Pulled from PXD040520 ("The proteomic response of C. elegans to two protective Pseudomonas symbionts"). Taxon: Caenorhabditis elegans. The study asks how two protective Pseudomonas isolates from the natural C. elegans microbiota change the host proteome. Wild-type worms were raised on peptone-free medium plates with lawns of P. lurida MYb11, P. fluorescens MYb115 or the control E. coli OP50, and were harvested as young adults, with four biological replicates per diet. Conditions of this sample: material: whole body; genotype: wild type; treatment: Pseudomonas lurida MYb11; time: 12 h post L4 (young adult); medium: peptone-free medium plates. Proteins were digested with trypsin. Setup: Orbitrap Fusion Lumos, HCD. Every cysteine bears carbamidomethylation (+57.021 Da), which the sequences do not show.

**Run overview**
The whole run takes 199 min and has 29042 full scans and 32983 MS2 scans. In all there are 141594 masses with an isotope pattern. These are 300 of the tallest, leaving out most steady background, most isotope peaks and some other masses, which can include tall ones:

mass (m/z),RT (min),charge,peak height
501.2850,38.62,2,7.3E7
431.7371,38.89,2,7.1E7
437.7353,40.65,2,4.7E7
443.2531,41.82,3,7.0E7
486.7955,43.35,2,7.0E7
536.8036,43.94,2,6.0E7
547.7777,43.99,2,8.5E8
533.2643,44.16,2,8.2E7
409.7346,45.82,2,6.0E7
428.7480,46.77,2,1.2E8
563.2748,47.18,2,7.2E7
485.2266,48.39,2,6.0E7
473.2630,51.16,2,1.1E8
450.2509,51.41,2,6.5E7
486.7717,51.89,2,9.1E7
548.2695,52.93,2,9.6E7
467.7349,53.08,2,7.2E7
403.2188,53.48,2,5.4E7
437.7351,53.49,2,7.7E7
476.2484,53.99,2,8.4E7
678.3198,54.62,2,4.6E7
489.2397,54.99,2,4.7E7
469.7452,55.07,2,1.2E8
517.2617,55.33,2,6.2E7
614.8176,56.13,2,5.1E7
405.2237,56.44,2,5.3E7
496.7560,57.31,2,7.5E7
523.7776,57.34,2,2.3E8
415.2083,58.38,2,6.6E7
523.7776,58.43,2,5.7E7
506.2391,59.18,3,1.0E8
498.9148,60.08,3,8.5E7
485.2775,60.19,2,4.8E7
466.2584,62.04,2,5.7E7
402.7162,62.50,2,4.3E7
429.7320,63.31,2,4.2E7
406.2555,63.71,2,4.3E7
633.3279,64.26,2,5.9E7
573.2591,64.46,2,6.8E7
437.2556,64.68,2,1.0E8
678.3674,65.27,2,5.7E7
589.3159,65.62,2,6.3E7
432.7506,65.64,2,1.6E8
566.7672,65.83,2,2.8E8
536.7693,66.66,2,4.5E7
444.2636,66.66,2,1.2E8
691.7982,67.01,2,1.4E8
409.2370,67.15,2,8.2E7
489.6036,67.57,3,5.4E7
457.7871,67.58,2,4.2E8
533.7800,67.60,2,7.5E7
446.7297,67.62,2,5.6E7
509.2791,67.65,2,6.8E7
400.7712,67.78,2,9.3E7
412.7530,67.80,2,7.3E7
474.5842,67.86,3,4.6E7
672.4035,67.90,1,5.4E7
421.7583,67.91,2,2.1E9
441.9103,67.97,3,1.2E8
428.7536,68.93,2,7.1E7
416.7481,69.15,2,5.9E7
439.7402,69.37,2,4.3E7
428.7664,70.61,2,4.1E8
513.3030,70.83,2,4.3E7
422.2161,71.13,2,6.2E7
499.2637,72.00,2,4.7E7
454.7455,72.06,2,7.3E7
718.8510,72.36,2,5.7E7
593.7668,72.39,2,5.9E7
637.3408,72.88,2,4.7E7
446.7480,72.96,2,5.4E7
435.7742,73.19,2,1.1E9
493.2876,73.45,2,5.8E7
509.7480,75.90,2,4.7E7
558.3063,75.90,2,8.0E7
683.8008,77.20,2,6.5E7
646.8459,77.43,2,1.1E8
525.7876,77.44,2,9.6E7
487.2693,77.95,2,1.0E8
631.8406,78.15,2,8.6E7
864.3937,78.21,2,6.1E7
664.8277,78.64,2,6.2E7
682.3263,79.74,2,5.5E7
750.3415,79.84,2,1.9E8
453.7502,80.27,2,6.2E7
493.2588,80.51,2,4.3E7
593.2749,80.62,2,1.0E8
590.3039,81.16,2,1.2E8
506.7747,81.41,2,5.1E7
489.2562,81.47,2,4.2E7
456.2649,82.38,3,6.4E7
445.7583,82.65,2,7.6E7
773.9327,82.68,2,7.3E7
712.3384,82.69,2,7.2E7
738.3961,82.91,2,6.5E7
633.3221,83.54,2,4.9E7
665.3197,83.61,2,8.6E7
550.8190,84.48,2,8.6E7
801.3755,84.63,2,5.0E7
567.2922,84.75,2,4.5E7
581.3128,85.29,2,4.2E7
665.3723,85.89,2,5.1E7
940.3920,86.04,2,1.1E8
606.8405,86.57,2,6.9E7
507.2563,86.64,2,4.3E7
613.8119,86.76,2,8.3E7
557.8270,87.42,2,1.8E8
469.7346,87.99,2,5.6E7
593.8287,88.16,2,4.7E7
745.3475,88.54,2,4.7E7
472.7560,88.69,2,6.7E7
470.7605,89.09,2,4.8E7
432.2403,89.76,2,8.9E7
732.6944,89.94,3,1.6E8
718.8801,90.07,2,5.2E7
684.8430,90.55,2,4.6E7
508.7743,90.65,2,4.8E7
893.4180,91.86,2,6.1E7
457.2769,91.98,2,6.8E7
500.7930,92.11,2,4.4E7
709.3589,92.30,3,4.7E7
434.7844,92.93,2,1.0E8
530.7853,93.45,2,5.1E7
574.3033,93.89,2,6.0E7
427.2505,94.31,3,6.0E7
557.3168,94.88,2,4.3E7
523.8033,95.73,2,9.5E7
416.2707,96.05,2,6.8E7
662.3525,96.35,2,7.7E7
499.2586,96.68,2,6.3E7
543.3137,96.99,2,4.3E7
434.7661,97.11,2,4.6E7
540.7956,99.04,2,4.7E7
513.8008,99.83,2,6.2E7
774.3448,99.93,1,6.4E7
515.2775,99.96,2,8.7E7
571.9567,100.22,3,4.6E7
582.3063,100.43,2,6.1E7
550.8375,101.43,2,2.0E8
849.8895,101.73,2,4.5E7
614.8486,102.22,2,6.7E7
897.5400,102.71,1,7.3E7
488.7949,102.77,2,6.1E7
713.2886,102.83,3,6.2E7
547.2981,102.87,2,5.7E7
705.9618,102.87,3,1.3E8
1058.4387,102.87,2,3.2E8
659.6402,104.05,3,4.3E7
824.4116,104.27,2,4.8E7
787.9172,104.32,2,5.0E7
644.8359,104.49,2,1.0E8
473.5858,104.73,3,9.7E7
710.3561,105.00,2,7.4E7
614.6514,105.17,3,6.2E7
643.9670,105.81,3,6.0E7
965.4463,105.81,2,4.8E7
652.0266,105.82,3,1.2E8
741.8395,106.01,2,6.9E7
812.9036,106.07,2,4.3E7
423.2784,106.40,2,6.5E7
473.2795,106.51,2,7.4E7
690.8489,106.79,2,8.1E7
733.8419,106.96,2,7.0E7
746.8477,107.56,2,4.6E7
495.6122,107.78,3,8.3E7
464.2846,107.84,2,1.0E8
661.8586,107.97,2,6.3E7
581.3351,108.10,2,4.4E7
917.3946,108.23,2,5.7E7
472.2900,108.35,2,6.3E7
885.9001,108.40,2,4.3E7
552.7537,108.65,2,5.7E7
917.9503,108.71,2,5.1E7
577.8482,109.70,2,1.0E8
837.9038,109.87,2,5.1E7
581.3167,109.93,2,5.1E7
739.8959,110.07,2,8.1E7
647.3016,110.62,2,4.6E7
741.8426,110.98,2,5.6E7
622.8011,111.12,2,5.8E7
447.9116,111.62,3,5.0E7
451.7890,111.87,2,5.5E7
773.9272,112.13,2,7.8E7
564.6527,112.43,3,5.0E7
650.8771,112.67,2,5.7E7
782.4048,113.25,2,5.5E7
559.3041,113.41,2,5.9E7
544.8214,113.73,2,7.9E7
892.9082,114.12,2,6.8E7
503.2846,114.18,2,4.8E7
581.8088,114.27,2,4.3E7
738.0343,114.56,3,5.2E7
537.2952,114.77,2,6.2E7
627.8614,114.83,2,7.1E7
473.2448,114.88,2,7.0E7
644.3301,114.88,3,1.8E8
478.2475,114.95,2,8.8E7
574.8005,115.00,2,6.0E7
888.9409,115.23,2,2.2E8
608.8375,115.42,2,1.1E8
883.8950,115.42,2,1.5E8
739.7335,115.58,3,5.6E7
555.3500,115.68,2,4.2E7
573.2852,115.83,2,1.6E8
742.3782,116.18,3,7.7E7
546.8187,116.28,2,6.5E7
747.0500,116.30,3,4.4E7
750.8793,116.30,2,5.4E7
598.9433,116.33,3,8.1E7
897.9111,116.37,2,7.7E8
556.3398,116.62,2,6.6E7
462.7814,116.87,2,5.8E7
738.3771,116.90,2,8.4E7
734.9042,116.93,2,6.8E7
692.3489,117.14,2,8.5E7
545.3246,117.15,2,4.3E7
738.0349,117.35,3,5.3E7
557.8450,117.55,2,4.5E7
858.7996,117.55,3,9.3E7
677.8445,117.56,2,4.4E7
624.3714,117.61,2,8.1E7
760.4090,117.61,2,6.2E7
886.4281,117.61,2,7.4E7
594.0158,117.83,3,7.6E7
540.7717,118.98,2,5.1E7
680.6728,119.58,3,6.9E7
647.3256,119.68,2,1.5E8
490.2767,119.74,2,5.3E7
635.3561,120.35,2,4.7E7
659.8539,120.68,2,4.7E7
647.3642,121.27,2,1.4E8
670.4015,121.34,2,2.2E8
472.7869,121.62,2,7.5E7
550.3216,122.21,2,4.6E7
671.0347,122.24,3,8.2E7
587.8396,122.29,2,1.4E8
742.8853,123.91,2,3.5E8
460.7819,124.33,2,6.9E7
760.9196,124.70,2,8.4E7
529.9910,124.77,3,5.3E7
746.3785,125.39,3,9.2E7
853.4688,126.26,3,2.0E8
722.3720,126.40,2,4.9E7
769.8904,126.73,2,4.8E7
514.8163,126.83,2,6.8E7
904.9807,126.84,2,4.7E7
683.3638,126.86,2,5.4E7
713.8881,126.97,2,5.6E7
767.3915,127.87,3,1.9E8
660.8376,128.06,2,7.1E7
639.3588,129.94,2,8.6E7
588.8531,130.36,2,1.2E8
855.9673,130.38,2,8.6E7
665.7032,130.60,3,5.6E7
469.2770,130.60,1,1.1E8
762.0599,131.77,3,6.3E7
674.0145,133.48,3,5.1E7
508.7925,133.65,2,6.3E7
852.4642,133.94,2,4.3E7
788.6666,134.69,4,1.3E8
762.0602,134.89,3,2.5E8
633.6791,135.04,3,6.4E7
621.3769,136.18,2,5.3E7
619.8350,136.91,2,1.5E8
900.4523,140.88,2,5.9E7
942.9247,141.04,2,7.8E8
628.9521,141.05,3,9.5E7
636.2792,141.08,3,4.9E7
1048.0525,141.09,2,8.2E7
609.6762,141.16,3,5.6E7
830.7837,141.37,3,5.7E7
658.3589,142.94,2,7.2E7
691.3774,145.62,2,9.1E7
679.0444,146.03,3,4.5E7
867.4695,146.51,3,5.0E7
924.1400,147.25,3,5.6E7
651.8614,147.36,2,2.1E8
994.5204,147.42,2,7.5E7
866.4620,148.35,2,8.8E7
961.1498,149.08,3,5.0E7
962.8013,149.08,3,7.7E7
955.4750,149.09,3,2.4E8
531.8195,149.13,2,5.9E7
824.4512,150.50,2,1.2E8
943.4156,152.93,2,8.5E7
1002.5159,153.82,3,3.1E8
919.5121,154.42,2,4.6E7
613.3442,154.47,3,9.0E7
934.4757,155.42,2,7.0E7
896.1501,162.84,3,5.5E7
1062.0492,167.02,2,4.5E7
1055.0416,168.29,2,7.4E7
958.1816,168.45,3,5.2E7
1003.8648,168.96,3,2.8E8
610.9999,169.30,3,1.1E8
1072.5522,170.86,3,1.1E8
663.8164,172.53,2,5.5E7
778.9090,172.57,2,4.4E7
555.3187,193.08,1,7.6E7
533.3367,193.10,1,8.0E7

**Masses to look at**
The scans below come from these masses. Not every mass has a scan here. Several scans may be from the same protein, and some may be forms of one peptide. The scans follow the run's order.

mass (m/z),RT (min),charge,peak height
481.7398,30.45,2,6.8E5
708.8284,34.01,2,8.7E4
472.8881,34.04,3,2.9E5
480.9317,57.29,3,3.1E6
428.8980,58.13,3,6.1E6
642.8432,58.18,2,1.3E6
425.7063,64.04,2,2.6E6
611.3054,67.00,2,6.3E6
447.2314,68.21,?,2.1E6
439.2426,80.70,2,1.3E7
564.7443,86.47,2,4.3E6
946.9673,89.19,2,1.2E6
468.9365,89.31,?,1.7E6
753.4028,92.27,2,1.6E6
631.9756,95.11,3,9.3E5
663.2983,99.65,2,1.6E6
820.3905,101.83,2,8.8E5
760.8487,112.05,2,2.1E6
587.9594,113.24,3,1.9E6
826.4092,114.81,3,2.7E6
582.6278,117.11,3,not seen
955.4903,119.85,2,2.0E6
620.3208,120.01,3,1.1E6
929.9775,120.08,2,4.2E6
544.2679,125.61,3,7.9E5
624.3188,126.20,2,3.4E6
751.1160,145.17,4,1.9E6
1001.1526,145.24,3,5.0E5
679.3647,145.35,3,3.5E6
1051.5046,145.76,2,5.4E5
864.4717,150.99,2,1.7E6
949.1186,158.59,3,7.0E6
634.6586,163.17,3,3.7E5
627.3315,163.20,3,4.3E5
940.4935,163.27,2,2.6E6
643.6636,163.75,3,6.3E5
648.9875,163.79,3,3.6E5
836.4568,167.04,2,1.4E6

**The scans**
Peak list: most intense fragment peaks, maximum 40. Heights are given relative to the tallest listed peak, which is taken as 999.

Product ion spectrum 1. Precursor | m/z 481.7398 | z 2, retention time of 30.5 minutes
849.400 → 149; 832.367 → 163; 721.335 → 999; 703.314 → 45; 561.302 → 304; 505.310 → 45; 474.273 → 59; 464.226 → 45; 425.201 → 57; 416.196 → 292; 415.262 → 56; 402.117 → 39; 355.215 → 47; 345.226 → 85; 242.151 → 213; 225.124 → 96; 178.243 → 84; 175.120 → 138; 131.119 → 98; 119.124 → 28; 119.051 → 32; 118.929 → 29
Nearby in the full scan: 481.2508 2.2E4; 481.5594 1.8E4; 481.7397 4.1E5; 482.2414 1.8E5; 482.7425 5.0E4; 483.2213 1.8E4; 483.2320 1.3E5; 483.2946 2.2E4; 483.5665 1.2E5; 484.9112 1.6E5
Call: IQCSEAVR, almost certain, 99%
Explained peaks:
y1	175.120
b2-NH3	225.124
b2	242.151
y3	345.226
y7-H2O++	416.196
y7++	425.201
y4	474.273
y5	561.302
y6	721.335
y7-NH3	832.367
y7	849.400

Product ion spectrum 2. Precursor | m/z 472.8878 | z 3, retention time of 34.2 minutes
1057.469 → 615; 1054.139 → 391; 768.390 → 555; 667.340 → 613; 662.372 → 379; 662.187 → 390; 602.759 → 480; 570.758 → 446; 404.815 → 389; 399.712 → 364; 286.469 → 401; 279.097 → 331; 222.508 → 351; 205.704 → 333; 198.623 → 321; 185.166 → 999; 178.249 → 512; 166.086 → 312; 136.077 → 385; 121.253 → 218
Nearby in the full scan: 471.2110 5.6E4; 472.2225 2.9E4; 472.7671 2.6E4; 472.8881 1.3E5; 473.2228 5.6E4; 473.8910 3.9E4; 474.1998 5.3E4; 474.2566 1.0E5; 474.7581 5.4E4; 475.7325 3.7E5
Call: LVM(ox)CETYDNKK, highly likely, 90%
Explained peaks:
Imm-Y	136.077
a2	185.166
internal YD	279.097
y9++	602.759
y5	667.340
y6	768.390
y8	1057.469

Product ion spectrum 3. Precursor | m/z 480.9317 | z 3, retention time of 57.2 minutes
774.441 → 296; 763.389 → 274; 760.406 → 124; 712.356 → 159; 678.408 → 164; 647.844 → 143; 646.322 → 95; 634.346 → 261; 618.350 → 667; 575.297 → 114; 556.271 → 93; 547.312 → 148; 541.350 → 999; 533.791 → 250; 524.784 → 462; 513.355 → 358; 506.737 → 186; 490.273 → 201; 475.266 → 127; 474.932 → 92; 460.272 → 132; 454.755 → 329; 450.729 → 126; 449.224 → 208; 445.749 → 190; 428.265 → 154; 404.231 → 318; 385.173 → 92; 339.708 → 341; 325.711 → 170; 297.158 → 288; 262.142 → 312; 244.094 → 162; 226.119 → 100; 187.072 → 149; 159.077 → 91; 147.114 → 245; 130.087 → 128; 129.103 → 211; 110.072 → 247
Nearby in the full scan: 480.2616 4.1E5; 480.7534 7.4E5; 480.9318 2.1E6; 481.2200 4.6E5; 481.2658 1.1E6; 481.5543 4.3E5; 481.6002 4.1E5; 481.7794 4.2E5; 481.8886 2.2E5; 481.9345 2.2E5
Call: RLTGLHETASIDK, almost certain, 99%
Explained peaks:
Imm-H	110.072
y1-H2O	129.103
y1-NH3	130.087
y1	147.114
internal TG	159.077
y2	262.142
b6++	339.708
b7++	404.231
b4	428.265
b8-H2O++	445.749
y8++	450.729
b8++	454.755
prec-H2O+++	474.932
prec-H2O+++ iso1	475.266
b9++	490.273
a5	513.355
b10-H2O++	524.784
b10++	533.791
b5	541.350
y6	634.346
b12++	647.844
b6	678.408
y7	763.389

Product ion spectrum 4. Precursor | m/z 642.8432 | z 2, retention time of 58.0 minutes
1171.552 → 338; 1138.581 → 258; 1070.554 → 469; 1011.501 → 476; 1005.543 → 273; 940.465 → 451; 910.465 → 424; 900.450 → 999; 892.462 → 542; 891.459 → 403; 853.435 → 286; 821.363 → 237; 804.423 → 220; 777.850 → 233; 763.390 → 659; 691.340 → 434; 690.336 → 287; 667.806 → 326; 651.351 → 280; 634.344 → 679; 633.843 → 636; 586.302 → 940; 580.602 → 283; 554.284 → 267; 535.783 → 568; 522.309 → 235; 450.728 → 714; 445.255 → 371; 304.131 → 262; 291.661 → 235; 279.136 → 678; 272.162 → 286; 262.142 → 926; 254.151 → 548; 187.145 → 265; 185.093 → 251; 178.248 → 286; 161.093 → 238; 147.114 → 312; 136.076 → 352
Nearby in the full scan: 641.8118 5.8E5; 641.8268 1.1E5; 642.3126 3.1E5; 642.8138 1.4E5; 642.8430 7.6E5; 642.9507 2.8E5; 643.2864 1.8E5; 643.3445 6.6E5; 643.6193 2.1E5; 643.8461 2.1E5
Relative to scan 3, this peptide measures about 156.10 Da lighter. Recurring here: that scan's y1, y2, y6, y7 and y8++. Shifted by that mass: that scan's b4 to 272.162 (b3 here), b6 to 522.309 (b5 here).
Call: LTGLHETASIDK, almost certain, 99%
Explained peaks:
y1	147.114
a2	187.145
b3-H2O	254.151
y2	262.142
b3	272.162
y8++	450.728
b5	522.309
y10++	535.783
y11++	586.302
prec-H2O++	633.843
y6	634.344
b6	651.351
y7	763.390
b9-H2O	892.462
y8	900.450
b9	910.465
b10-H2O	1005.543
y10	1070.554
b11	1138.581
Another precursor seems to contribute: TSPSGYYCASGDVHGNVR (3+, m/z 642.95): y4 445.255, y8 853.435, y9 940.465, y10 1011.501

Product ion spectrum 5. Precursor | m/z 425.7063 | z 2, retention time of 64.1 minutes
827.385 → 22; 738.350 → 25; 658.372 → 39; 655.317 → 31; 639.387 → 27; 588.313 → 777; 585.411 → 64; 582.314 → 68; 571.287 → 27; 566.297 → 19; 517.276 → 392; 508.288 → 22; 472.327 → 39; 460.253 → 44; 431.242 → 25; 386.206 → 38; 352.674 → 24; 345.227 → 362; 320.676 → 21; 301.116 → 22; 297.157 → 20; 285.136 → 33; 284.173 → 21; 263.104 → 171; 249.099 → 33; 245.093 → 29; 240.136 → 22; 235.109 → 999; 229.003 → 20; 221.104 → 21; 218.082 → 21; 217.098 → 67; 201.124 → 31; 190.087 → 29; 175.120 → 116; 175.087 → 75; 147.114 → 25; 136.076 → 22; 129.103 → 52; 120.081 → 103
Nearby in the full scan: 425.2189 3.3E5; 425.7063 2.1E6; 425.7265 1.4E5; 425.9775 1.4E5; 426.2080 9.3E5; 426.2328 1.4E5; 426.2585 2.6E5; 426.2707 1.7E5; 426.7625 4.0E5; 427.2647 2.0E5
Call: DFAGDGIR, almost certain, 99%
Explained peaks:
Imm-F	120.081
y1	175.120
a2	235.109
b2-H2O	245.093
b2	263.104
internal AGDG	301.116
y3	345.227
y4	460.253
y5	517.276
y6-NH3	571.287
y6	588.313

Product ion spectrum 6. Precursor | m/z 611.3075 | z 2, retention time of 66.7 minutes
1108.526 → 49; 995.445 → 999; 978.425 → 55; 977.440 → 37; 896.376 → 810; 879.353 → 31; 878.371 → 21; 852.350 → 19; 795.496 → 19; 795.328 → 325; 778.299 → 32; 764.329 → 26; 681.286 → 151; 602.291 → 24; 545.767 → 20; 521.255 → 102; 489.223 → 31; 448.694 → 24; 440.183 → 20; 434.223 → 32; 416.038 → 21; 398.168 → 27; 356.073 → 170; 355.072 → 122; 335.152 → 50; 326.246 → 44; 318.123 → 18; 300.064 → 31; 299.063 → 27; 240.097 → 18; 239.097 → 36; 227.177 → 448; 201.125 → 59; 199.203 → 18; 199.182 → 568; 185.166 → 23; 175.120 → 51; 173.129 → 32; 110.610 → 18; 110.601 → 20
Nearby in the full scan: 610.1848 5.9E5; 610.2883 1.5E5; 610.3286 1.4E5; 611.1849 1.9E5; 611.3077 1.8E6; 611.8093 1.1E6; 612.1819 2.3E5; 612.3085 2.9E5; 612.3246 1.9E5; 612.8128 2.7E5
Call: LIVTNCSVCR, almost certain, 99%
Explained peaks:
internal VT-CO	173.129
y1	175.120
a2	199.182
internal VT	201.125
b2	227.177
y2-NH3	318.123
b3	326.246
y2	335.152
y6++	398.168
y3	434.223
y7-NH3++	440.183
y7++	448.694
y8-H2O++	489.223
y4	521.255
y9-H2O++	545.767
y5	681.286
y6-NH3	778.299
y6	795.328
y7-H2O	878.371
y7-NH3	879.353
y7	896.376
y8-H2O	977.440
y8-NH3	978.425
y8	995.445
y9	1108.526

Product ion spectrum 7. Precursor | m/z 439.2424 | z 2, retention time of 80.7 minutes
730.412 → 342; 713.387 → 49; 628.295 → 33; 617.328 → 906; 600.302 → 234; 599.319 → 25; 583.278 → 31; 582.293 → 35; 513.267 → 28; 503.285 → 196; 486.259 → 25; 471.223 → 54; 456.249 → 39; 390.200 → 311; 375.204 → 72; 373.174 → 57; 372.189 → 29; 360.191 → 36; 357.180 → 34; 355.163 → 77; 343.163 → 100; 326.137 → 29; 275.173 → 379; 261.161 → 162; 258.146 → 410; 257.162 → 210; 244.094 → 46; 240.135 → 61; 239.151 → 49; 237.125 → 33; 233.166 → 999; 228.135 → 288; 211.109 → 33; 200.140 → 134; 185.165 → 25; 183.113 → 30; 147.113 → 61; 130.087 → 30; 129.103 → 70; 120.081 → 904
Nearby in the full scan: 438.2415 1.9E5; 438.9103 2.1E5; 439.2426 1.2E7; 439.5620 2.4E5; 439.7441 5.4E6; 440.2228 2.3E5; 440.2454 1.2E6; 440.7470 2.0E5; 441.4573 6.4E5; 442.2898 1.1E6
Call: FLNLDQK, almost certain, 98%
Explained peaks:
Imm-F	120.081
y1-H2O	129.103
y1-NH3	130.087
y1	147.113
internal LN-CO	200.140
internal LN	228.135
a2	233.166
internal DQ	244.094
y2-H2O	257.162
y2-NH3	258.146
b2	261.161
y2	275.173
internal NLD	343.163
internal LDQ	357.180
y3-H2O	372.189
y3-NH3	373.174
b3	375.204
y3	390.200
internal LNLD	456.249
internal NLDQ	471.223
y4-NH3	486.259
y4	503.285
y5-H2O	599.319
y5-NH3	600.302
y5	617.328
y6-NH3	713.387
y6	730.412

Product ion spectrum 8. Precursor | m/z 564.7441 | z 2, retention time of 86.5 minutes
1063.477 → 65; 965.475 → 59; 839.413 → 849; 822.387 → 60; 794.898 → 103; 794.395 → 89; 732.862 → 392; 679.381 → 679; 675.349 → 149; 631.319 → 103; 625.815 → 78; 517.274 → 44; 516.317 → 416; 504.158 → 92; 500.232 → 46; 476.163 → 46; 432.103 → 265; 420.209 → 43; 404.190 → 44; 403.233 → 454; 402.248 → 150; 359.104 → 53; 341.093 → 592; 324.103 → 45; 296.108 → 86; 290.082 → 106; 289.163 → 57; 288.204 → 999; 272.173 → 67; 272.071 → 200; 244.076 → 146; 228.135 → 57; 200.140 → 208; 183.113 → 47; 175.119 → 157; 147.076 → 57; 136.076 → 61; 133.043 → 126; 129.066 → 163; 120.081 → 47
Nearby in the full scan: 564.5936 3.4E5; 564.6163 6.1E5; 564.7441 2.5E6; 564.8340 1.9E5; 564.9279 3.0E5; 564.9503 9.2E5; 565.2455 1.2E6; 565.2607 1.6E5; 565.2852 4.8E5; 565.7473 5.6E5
Call: ECCYIDLR, almost certain, 99%
Explained peaks:
Imm-C(cam)	133.043
Imm-Y	136.076
y1	175.119
b2-H2O	272.071
y2	288.204
b2	290.082
internal CY-CO	296.108
internal CY	324.103
y3	403.233
y6++	420.209
b3-H2O	432.103
y4	516.317
y5	679.381
y6-NH3	822.387
y6	839.413

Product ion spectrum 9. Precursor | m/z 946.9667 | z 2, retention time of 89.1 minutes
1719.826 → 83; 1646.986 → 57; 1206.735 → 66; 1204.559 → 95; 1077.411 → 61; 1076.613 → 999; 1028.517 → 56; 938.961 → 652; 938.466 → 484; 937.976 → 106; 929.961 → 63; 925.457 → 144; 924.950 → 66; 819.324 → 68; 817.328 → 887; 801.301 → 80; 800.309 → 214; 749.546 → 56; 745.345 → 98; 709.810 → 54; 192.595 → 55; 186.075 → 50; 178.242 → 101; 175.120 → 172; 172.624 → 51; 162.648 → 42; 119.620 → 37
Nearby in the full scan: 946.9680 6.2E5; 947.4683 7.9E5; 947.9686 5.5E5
Call: RPSSNCDPYTVTGALVR, about even, 60%
Explained peaks:
y1	175.120
b13-NH3++	709.810
b7-NH3	800.309
b7	817.328
prec-H2O++	937.976
prec-NH3++	938.466
prec-NH3++ iso1	938.961
y10	1076.613
y16-NH3	1719.826

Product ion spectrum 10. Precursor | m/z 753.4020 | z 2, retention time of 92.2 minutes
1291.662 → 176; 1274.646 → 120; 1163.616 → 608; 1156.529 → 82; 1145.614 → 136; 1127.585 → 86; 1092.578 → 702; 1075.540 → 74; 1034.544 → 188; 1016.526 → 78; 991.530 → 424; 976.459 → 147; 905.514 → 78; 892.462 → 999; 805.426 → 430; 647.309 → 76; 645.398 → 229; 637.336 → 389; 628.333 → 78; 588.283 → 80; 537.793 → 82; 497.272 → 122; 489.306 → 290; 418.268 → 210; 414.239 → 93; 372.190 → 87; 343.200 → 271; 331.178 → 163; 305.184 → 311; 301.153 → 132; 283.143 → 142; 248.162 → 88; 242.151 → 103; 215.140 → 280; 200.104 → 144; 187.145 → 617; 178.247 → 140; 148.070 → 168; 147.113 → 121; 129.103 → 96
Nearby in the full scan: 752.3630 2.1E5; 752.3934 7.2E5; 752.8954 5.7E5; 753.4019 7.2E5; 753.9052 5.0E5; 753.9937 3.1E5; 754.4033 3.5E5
Call: TLQATVSCGVAIGTK, almost certain, 99%
Explained peaks:
y1-H2O	129.103
y1	147.113
a2	187.145
internal QA	200.104
b2	215.140
internal LQ	242.151
y2	248.162
internal QAT-H2O	283.143
internal QAT	301.153
y3	305.184
b3	343.200
b4	414.239
y4	418.268
y5	489.306
b5-H2O	497.272
y11-H2O++	537.793
y13-H2O++	637.336
y7	645.398
y8	805.426
y9	892.462
y10	991.530
y11-NH3	1075.540
y11	1092.578
y12-H2O	1145.614
y12	1163.616
y13-NH3	1274.646
y13	1291.662

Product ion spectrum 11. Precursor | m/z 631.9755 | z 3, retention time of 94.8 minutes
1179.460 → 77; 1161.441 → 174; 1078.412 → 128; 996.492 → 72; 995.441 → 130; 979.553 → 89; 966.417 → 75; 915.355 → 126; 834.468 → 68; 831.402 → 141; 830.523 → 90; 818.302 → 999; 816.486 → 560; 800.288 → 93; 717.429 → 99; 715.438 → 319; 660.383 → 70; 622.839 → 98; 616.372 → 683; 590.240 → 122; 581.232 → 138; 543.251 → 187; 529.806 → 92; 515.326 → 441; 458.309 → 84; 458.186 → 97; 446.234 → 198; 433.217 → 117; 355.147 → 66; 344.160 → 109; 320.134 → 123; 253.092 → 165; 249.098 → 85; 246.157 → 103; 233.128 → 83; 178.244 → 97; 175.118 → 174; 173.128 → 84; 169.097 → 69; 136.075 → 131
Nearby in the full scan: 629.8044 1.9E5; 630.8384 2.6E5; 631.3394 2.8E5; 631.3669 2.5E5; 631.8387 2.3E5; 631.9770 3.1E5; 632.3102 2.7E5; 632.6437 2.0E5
Call: RPSSN(deam)CDPYTVTGALVR, highly likely, 95%
Explained peaks:
Imm-Y	136.075
y1	175.118
b8++	458.186
y4	458.309
y5	515.326
y10-H2O++	529.806
b5	543.251
b10-H2O++	581.232
b10++	590.240
y6	616.372
y7	715.438
b7-H2O	800.288
y8	816.486
b7	818.302
b8	915.355
y9	979.553
b9	1078.412
b10-H2O	1161.441
b10	1179.460

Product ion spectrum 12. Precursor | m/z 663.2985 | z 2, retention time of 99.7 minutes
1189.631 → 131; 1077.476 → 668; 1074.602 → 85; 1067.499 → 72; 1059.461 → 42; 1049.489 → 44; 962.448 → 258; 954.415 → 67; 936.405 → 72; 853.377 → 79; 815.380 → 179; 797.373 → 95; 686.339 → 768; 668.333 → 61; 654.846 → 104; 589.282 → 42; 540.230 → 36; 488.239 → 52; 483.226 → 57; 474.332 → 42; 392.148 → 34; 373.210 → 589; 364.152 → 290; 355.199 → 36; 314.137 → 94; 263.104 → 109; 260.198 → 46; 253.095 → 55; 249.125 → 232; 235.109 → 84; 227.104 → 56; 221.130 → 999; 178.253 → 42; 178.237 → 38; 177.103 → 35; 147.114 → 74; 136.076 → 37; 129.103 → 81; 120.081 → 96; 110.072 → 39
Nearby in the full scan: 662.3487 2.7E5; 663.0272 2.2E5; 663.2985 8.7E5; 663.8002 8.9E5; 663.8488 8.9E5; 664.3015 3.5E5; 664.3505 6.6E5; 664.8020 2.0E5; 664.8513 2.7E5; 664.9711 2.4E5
Call: TFDFEPTDPEK, almost certain, 99%
Explained peaks:
Imm-F	120.081
y1-H2O	129.103
y1	147.114
a2	221.130
internal EP	227.104
internal FD-CO	235.109
b2	249.125
internal FD	263.104
internal PTD	314.137
y3-H2O	355.199
b3	364.152
y3	373.210
internal DFE	392.148
y4	488.239
internal PTDPE	540.230
y5	589.282
y6-H2O	668.333
y6	686.339
y7-H2O	797.373
y7	815.380
y8	962.448
y9-H2O	1059.461
y9	1077.476

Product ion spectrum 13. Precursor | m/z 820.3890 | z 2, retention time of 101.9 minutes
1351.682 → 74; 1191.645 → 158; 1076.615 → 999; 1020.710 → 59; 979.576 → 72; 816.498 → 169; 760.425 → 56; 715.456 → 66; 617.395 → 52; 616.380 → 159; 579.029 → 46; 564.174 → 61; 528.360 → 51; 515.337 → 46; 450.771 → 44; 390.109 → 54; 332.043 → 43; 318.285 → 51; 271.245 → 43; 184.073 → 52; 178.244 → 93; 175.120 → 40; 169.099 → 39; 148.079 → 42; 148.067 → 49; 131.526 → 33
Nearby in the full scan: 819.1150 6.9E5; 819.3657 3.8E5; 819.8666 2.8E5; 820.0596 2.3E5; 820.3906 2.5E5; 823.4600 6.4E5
Compared with scan 11, the neutral mass is about 254.14 Da lighter. Shared peaks include that scan's y1, y5, y6 and y8. Shifted by that mass: scan 11's b7 to 564.174 (b5 here).
Call: SSNCDPYTVTGALVR, almost certain, 99%
Explained peaks:
y1	175.120
internal NCD	390.109
y5	515.337
b5	564.174
y6	616.380
y7	715.456
y8	816.498
y9	979.576
y10	1076.615
y11	1191.645
y12	1351.682

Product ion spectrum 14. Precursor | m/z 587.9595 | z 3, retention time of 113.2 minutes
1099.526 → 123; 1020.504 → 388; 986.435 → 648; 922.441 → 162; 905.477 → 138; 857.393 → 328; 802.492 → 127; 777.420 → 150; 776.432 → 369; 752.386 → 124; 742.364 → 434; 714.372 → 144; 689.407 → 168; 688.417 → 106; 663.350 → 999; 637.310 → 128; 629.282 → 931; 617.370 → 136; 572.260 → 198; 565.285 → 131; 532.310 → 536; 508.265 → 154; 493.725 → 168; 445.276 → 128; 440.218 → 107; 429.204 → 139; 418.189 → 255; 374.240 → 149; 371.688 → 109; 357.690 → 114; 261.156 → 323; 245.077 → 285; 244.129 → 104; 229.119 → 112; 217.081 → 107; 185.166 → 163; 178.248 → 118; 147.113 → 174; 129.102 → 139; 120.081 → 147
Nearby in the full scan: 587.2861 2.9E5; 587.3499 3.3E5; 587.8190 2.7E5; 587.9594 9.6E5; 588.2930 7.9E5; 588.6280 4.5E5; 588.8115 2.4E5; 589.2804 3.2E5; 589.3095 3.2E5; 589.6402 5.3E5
Call: M(ox)RNPGGIDEIMSAINK, almost certain, 99%
Explained peaks:
y1-H2O	129.102
y1	147.113
internal DE-CO	217.081
internal ID	229.119
y2-NH3	244.129
internal DE	245.077
y2	261.156
b7++	371.688
y3	374.240
b3	418.189
b8++	429.204
internal PGGID	440.218
y4	445.276
b9++	493.725
b5-CH4SO	508.265
y5	532.310
b6-CH4SO	565.285
b5	572.260
b6	629.282
y6	663.350
a7	714.372
b7	742.364
y7	776.432
b8	857.393
y8	905.477
b9-CH4SO	922.441
b9	986.435
y9	1020.504
b10	1099.526

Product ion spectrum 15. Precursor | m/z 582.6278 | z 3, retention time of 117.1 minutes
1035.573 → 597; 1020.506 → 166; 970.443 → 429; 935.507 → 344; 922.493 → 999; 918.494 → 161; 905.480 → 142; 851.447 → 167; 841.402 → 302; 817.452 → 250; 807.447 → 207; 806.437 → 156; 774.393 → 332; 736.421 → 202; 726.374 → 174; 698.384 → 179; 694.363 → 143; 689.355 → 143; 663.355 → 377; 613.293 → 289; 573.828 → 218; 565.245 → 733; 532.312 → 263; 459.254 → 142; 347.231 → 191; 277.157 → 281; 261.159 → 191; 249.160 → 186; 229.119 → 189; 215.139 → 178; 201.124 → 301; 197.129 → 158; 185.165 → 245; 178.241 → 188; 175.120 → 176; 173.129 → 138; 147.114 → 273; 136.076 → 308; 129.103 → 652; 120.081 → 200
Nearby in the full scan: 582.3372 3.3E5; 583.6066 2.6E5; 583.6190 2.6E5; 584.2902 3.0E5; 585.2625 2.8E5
Compared with scan 14, the neutral mass is about 16.00 Da lighter. Recurring here: that scan's y1, y2, y5, y6, y8 and y9. Moved by the same mass: that scan's b6 to 613.293, b7 to 726.374, b8 to 841.402, b9 to 970.443.
Call: MRNPGGIDEIMSAINK, almost certain, 99%
Explained peaks:
y1-H2O	129.103
y1	147.114
y2	261.159
y5	532.312
b6	613.293
y6	663.355
a7	698.384
b7	726.374
b8	841.402
y8	905.480
b9	970.443
y9	1020.506

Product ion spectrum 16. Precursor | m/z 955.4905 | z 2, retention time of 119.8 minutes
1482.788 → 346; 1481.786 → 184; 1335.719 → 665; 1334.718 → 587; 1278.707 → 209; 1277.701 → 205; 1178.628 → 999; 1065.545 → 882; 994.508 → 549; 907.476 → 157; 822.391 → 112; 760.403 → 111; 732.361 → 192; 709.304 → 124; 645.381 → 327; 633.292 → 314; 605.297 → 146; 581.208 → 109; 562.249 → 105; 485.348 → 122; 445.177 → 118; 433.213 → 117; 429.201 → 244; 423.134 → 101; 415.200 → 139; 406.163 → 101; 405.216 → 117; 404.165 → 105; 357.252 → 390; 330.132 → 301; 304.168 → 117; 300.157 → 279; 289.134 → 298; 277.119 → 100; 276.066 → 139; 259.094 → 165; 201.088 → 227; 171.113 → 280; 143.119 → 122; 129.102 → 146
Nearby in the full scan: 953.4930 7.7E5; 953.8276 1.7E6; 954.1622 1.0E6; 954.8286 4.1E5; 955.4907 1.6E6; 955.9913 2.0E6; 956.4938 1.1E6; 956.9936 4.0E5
Call: VAEEFGVIASFDCKPIK, almost certain, 99%
Explained peaks:
y1-H2O	129.102
a2	143.119
b2	171.113
internal AE	201.088
internal EE	259.094
internal DC	276.066
internal EF	277.119
internal CK	289.134
b3	300.157
internal FGV	304.168
internal AEE	330.132
y3	357.252
internal DCK	404.165
internal EEF	406.163
internal FDC	423.134
b4	429.201
internal EFGV	433.213
y4	485.348
a6	605.297
b6	633.292
y5	645.381
b7	732.361
y6	760.403
y7	907.476
y8	994.508
y9	1065.545
y10	1178.628
y11	1277.701
y11 iso1	1278.707
y12	1334.718
y12 iso1	1335.719
y13	1481.786

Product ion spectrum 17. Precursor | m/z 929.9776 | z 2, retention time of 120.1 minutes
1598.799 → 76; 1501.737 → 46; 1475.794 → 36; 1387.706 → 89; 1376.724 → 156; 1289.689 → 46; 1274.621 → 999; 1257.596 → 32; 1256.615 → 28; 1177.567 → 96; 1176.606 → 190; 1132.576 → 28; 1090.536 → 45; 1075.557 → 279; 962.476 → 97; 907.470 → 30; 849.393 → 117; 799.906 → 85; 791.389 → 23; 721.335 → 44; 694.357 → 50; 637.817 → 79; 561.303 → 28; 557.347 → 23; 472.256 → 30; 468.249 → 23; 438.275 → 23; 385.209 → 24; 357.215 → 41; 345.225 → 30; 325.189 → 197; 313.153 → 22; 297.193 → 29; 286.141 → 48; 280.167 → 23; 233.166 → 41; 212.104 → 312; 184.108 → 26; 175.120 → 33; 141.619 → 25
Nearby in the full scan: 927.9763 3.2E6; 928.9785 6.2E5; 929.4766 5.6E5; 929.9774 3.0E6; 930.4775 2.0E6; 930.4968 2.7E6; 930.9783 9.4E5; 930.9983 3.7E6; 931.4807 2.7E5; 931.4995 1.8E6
Against scan 1, this peptide measures about 896.48 Da heavier. Shared peaks include scan 1's y1, y3, y5, y6 and y7.
Call: LFPNLPSQIQCSEAVR, almost certain, 99%
Explained peaks:
y1	175.120
internal PN-CO	184.108
internal PN	212.104
a2	233.166
internal PSQ	313.153
internal PNL	325.189
y3	345.225
b4	472.256
y5	561.303
y11++	637.817
y12++	694.357
y6	721.335
y14-NH3++	791.389
y14++	799.906
y7	849.393
y8	962.476
y9	1090.536
y10	1177.567
y11-H2O	1256.615
y11-NH3	1257.596
y11	1274.621
y12	1387.706
y13	1501.737
y14	1598.799
Another precursor seems to contribute: LGDVVSITPAPNLSYGTR (2+, m/z 930.50): b3 286.141, b4 385.209, y8 907.470, y10 1075.557, y11 1176.606, y12 1289.689, y13 1376.724, y14 1475.794

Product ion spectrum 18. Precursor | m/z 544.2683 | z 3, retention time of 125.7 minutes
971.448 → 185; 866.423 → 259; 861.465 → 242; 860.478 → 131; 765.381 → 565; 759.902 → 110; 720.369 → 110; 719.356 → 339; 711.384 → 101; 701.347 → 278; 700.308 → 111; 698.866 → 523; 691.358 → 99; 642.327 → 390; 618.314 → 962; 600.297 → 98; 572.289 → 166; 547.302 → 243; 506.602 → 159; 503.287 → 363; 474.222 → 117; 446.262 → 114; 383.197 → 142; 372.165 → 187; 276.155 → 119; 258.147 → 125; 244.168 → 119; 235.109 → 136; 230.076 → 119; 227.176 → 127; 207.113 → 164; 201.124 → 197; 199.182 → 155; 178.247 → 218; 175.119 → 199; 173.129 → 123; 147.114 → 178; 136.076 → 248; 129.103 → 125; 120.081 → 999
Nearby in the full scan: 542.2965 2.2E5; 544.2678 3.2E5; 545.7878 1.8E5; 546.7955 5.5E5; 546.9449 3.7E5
Call: none found

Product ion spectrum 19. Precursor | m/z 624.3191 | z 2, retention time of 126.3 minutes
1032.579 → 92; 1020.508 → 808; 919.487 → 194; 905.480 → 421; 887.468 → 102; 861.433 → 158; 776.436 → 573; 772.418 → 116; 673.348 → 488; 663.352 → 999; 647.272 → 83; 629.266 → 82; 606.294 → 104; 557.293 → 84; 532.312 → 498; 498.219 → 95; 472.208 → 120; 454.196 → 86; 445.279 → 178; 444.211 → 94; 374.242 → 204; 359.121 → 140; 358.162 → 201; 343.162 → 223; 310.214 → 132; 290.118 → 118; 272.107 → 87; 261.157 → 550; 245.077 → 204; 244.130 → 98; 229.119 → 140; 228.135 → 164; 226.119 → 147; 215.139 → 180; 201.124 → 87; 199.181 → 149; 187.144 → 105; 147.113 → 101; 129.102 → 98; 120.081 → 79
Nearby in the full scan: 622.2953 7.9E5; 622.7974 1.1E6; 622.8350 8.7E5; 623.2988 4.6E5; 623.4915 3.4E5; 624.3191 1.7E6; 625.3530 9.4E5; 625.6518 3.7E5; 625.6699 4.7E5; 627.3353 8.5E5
Relative to scan 15, this peptide measures about 498.24 Da lighter. Recurring here: scan 15's y1, y2, y5, y6, y8 and y9. Shifted by that mass: that scan's b7 to 228.135 (b3 here), b8 to 343.162 (b4 here), b9 to 472.208 (b5 here).
Call: GGIDEIMSAINK, almost certain, 99%
Explained peaks:
y1-H2O	129.102
y1	147.113
internal ID-CO	201.124
b3	228.135
internal ID	229.119
y2-NH3	244.130
internal DE	245.077
y2	261.157
internal MSA-H2O	272.107
internal MSA	290.118
b4	343.162
internal IDE	358.162
y3	374.242
a5	444.211
y4	445.279
b5-H2O	454.196
b5	472.208
y5	532.312
y6	663.352
y7	776.436
y8-H2O	887.468
y8	905.480
y9	1020.508

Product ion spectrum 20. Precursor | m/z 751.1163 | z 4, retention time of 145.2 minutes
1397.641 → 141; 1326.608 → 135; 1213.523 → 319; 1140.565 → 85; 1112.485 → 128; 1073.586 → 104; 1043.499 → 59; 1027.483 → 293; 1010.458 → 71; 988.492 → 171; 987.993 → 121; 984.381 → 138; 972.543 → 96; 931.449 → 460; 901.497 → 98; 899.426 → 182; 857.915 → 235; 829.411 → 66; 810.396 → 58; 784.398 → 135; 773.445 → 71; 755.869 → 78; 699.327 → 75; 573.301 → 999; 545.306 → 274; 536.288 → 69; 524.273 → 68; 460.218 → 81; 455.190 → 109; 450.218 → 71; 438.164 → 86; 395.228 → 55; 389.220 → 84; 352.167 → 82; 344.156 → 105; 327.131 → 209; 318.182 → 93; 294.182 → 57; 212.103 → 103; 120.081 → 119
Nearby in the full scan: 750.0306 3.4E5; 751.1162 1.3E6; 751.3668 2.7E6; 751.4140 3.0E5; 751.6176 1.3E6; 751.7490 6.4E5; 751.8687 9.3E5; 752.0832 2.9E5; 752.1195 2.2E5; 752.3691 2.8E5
Call: RDTSLPNDQLFGFLAITKDDDDETFK, almost certain, 99%
Explained peaks:
Imm-F	120.081
internal PN	212.103
y2	294.182
internal LFG	318.182
internal PND	327.131
internal FGF	352.167
internal QLF	389.220
y3	395.228
b8++	450.218
internal PNDQ	455.190
b4	460.218
y4	524.273
a5	545.306
b5	573.301
y12++	699.327
y13++	755.869
b7	784.398
y21+++	810.396
y14++	829.411
y15++	857.915
b8	899.426
y16++	931.449
y8	984.381
y17++	987.993
y17++ iso1	988.492
b9-NH3	1010.458
b9	1027.483
y18-NH3++	1043.499
y9	1112.485
b10	1140.565
y10	1213.523
y11	1326.608
y12	1397.641

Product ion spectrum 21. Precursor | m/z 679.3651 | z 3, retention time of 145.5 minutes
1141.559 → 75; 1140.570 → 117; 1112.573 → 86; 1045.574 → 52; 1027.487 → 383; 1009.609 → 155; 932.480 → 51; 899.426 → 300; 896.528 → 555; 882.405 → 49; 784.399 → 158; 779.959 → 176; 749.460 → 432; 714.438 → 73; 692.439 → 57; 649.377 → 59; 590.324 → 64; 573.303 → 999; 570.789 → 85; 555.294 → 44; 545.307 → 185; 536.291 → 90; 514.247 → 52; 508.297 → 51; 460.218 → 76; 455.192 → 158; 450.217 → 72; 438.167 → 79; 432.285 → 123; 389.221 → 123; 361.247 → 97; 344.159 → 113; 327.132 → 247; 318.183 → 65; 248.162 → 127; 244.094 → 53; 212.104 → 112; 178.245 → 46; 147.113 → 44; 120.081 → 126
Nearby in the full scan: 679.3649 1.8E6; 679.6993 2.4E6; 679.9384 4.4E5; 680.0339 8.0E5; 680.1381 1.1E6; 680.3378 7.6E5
Relative to scan 20, the neutral mass is about 965.36 Da lighter. The peaks in common include that scan's b4, b5, b7, b8, b8++, b9 and b10. Shifted by that mass: scan 20's y10 to 248.162 (y2 here), y11 to 361.247 (y3 here), y12 to 432.285 (y4 here).
Call: RDTSLPNDQLFGFLAITK, almost certain, 99%
Explained peaks:
Imm-F	120.081
y1	147.113
internal PN	212.104
internal DQ	244.094
y2	248.162
internal LFG	318.183
internal PND	327.132
y3	361.247
internal QLF	389.221
y4	432.285
b8++	450.217
internal PNDQ	455.192
b4	460.218
b9++	514.247
a5	545.307
b5-H2O	555.294
b10++	570.789
b5	573.303
y6	692.439
y7	749.460
b7	784.399
b8-NH3	882.405
y8	896.528
b8	899.426
y9	1009.609
b9	1027.487
a10	1112.573
b10	1140.570

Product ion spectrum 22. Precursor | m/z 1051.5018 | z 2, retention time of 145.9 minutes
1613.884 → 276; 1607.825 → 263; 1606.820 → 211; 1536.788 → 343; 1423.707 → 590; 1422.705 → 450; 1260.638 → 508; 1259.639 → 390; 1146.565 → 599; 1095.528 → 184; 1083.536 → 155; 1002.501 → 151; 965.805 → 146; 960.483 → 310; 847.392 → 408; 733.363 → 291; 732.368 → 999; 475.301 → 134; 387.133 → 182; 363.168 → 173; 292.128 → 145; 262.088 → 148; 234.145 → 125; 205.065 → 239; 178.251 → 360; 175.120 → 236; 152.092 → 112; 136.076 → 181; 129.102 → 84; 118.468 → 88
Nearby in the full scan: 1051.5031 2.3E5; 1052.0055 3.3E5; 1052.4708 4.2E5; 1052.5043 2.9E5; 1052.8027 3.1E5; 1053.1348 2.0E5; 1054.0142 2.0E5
Call: GM(ox)YQALYIWIDGSGENIR, almost certain, 99%
Explained peaks:
Imm-Y	136.076
y1	175.120
b2	205.065
internal YQ	292.128
internal YQA	363.168
y7	732.368
y8	847.392
y9	960.483
y10	1146.565
y11	1259.639
y11 iso1	1260.638
y12	1422.705
y12 iso1	1423.707
y14	1606.820
y14 iso1	1607.825

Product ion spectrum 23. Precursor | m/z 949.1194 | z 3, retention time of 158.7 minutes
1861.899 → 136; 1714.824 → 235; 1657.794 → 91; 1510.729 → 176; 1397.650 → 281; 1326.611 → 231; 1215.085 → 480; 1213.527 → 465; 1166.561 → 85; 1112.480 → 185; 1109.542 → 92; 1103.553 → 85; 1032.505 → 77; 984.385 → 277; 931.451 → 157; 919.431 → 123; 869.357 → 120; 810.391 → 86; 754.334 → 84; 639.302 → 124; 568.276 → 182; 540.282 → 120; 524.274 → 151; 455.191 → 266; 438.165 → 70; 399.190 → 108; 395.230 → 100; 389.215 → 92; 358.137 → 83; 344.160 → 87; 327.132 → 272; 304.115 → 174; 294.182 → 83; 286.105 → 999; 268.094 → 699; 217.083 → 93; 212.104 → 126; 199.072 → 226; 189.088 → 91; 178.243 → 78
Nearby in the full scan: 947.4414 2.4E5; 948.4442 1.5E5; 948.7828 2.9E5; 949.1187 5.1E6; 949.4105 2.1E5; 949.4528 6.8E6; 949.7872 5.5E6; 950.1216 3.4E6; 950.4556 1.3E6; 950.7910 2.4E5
Against scan 20, this peptide measures about 156.10 Da lighter. Recurring here: scan 20's y3, y4, y8, y9, y10, y11, y12 and y16++. Shifted by that mass: that scan's b4 to 304.115 (b3 here).
Call: DTSLPNDQLFGFLAITKDDDDETFK, almost certain, 99%
Explained peaks:
a2	189.088
b2-H2O	199.072
internal PN	212.104
b2	217.083
b3-H2O	286.105
y2	294.182
b3	304.115
internal PND	327.132
internal NDQ	358.137
y3	395.230
b4-H2O	399.190
internal PNDQ	455.191
y4	524.274
internal PNDQL	568.276
y5	639.302
y6	754.334
y7	869.357
y16++	931.451
y8	984.385
y19++	1109.542
y9	1112.480
y20++	1166.561
y10	1213.527
y21++	1215.085
y11	1326.611
y12	1397.650
y13	1510.729
y14	1657.794
y15	1714.824
y16	1861.899

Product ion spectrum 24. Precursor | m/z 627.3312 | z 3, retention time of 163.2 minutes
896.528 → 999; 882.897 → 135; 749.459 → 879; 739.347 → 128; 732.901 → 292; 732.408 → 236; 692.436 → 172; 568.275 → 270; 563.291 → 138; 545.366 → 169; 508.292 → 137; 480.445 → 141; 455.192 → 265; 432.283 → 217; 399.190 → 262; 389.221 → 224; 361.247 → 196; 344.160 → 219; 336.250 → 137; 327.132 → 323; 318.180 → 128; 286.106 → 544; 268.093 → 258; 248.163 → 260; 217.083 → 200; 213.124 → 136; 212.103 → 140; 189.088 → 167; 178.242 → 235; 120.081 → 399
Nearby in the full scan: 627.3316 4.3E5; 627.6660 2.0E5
Relative to scan 21, this peptide measures about 156.10 Da lighter. The peaks in common include scan 21's y2, y3, y4, y6, y7 and y8.
Call: DTSLPNDQLFGFLAITK, almost certain, 99%
Explained peaks:
Imm-F	120.081
a2	189.088
internal PN	212.103
b2	217.083
y2	248.163
b3-H2O	286.106
internal PND	327.132
y3	361.247
internal QLF	389.221
b4-H2O	399.190
y4	432.283
internal PNDQ	455.192
y5	545.366
internal PNDQL	568.275
y6	692.436
y13++	732.408
y7	749.459
y8	896.528

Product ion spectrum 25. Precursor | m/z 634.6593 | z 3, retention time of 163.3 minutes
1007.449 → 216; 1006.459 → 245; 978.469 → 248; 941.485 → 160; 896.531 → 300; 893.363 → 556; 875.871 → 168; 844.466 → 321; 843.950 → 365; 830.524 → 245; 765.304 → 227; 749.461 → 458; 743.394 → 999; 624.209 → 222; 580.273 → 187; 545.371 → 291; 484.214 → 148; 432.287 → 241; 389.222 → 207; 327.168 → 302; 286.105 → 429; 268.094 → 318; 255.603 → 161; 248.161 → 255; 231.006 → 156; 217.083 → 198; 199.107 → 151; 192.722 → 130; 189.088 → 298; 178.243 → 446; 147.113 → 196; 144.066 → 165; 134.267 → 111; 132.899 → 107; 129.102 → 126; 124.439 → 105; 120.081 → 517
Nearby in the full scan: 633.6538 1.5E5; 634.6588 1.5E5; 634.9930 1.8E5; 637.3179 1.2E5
Against scan 24, the neutral mass is about 21.98 Da heavier. The peaks in common include scan 24's b2, y2, y4, y5, y7 and y8. Moved by the same mass, divided by the ion's charge: that scan's y13++ to 743.394.
Call: DTSLPNDQLFGFLAITK + a sodium ion in place of a proton (+21.982 Da) (site open), highly likely, 90%
Explained peaks:
Imm-F	120.081
y1-H2O	129.102
y1	147.113
a2	189.088
b2	217.083
y2	248.161
b3-H2O	286.105
internal QLF	389.222
y4	432.287
y5	545.371
y13++	743.394
y7	749.461
b7	765.304
b8	893.363
y8	896.531
b9	1006.459

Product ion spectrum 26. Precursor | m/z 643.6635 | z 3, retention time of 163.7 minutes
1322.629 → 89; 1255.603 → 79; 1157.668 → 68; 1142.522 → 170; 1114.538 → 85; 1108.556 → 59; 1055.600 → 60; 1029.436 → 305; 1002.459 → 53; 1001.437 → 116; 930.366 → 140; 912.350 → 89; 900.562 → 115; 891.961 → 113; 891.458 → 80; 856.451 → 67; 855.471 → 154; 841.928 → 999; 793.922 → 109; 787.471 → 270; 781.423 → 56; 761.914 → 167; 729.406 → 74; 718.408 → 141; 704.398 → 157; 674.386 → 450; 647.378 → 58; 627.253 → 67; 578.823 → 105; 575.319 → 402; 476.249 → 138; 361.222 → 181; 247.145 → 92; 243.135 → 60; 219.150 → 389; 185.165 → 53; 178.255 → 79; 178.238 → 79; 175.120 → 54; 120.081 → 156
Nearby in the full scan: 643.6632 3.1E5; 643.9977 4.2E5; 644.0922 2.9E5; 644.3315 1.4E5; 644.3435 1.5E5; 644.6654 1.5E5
Call: FVCDLDASVLLVVDSVR plus a sodium ion in place of a proton (+21.982 Da), site not determined, highly likely, 90%
Explained peaks:
Imm-F	120.081
y1	175.120
a2	219.150
b2	247.145
y3	361.222
y4	476.249
y5	575.319
y6	674.386
y13++	704.398
y14++	761.914
y7	787.471
y15++	841.928
y16++	891.458
y16++ iso1	891.961
y8	900.562
b8-H2O	912.350
b8	930.366
a9	1001.437
b9	1029.436
b10	1142.522
b11	1255.603

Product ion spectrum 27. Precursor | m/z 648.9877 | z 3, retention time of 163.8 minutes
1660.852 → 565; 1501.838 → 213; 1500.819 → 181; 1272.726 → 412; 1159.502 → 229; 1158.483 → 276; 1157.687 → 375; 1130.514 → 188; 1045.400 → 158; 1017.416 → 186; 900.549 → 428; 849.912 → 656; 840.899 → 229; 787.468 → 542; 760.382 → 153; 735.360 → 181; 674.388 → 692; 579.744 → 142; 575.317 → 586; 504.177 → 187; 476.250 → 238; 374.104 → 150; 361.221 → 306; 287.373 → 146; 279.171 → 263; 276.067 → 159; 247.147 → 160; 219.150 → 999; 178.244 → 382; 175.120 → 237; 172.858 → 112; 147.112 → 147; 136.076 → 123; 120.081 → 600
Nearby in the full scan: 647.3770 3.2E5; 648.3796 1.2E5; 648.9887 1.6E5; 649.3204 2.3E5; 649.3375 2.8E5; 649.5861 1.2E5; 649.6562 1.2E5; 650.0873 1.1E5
Against scan 26, this peptide measures about 15.97 Da heavier. Shared peaks include scan 26's b2, y1, y3, y4, y5, y6, y7 and y8. Shifted by that mass, divided by the ion's charge: that scan's b9 to 1045.400, b10 to 1158.483, y15++ to 849.912.
Call: FVCDLDASVLLVVDSVR + a potassium ion in place of a proton (+37.956 Da) (site open), highly likely, 90%
Explained peaks:
Imm-F	120.081
y1	175.120
a2	219.150
b2	247.147
y3	361.221
y4	476.250
y5	575.317
y6	674.388
y7	787.468
y15-H2O++	840.899
y15++	849.912
y8	900.549
a9	1017.416
b9	1045.400
y11	1157.687
b10	1158.483
y12	1272.726

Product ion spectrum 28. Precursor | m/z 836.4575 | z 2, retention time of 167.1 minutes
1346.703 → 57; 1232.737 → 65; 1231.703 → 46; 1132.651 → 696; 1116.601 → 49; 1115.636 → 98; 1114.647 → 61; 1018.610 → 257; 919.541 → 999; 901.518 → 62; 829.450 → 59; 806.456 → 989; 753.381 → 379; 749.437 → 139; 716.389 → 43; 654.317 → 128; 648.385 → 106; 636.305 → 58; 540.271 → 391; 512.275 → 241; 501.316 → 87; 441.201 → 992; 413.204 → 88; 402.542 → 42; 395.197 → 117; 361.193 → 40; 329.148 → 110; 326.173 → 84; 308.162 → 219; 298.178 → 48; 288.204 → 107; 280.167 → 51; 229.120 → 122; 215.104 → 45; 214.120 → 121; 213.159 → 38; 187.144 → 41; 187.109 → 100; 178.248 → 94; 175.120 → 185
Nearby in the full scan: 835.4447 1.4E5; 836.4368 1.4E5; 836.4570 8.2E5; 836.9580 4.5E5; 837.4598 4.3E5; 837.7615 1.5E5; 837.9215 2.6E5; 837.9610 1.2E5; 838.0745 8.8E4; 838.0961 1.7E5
Call: (pyro)-QTIDVNVLGTFNVIR, almost certain, 99%
Explained peaks:
y1	175.120
internal DV-CO	187.109
internal VL	213.159
internal VN	214.120
internal DV	215.104
internal ID	229.120
y2	288.204
a3	298.178
b3-H2O	308.162
b3	326.173
internal DVN	329.148
a4	413.204
b4	441.201
y4	501.316
a5	512.275
b5	540.271
b6-H2O	636.305
y5	648.385
b6	654.317
y6	749.437
b7	753.381
y7	806.456
y8	919.541
y9	1018.610
y10-H2O	1114.647
y10-NH3	1115.636
y10	1132.651

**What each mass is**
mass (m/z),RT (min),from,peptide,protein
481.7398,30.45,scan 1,IQCSEAVR,CC domain-containing protein (A0A7R9SVJ0)
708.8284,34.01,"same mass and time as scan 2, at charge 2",LVM(ox)CETYDNKK,gln-3
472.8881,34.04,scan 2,LVM(ox)CETYDNKK,gln-3
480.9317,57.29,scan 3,RLTGLHETASIDK,gln-3
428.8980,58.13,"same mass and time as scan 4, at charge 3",LTGLHETASIDK,gln-3
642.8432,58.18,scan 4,LTGLHETASIDK,gln-3
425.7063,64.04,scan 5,DFAGDGIR,ard-1
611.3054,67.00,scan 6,LIVTNCSVCR,CC domain-containing protein (A0A7R9SVJ0)
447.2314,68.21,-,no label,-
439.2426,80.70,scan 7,FLNLDQK,gln-3
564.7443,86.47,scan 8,ECCYIDLR,CC domain-containing protein (A0A7R9SVJ0)
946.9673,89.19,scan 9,RPSSNCDPYTVTGALVR (uncertain),"gln-3, if the peptide is right"
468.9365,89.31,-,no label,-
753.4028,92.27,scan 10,TLQATVSCGVAIGTK,CC domain-containing protein (A0A7R9SVJ0)
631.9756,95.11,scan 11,RPSSN(deam)CDPYTVTGALVR,gln-3
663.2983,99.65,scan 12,TFDFEPTDPEK,gln-3
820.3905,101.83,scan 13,SSNCDPYTVTGALVR,gln-3
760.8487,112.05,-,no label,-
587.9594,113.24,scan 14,M(ox)RNPGGIDEIMSAINK,gln-3
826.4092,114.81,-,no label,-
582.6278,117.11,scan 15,MRNPGGIDEIMSAINK,gln-3
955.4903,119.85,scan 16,VAEEFGVIASFDCKPIK,gln-3
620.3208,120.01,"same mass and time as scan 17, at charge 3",LFPNLPSQIQCSEAVR,CC domain-containing protein (A0A7R9SVJ0)
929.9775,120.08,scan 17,LFPNLPSQIQCSEAVR,CC domain-containing protein (A0A7R9SVJ0)
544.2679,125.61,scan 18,no label,-
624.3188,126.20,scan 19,GGIDEIMSAINK,gln-3
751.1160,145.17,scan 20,RDTSLPNDQLFGFLAITKDDDDETFK,perm-4
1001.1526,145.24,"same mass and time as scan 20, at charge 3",RDTSLPNDQLFGFLAITKDDDDETFK,perm-4
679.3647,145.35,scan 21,RDTSLPNDQLFGFLAITK,perm-4
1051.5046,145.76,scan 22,GM(ox)YQALYIWIDGSGENIR,gln-3
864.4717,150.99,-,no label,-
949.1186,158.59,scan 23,DTSLPNDQLFGFLAITKDDDDETFK,perm-4
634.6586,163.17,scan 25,DTSLPNDQLFGFLAITK with a sodium ion in place of a proton (+21.982 Da); the site is not settled,perm-4
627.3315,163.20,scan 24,DTSLPNDQLFGFLAITK,perm-4
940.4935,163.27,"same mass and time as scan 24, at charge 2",DTSLPNDQLFGFLAITK,perm-4
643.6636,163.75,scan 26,"FVCDLDASVLLVVDSVR, carrying a sodium ion in place of a proton (+21.982 Da) at an undetermined site",perm-4
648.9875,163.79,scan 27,"FVCDLDASVLLVVDSVR, carrying a potassium ion in place of a proton (+37.956 Da) at an undetermined site",perm-4
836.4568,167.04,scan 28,(pyro)-QTIDVNVLGTFNVIR,ard-1

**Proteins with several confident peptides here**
- Scans 1, 6, 8, 10 and 17: 5 peptides of CC domain-containing protein (CELE_Y51H7C.13, A0A7R9SVJ0). These scans cover residues 86-95, 250-272 and 296-311 of its 393 residues.
- Scans 2, 3, 4, 7, 11, 12, 13, 14, 15, 16, 19 and 22: 11 peptides of Glutamine synthetase (gln-3, Q9U307). These scans cover residues 22-46, 51-61, 101-111, 233-249, 266-281, 304-316 and 346-362 of its 388 residues. Scan 9 may belong here too.
- Scans 5 and 28: 2 peptides of 3-hydroxyacyl-CoA dehydrogenase type-2 (ard-1, Q19102). These scans cover residues 113-127 and 182-189 of its 258 residues.
- Scans 20, 21, 23, 24, 25, 26 and 27: 5 peptides of PERMeable eggshell (perm-4, O44144). These scans cover residues 70-86 and 133-158 of its 331 residues.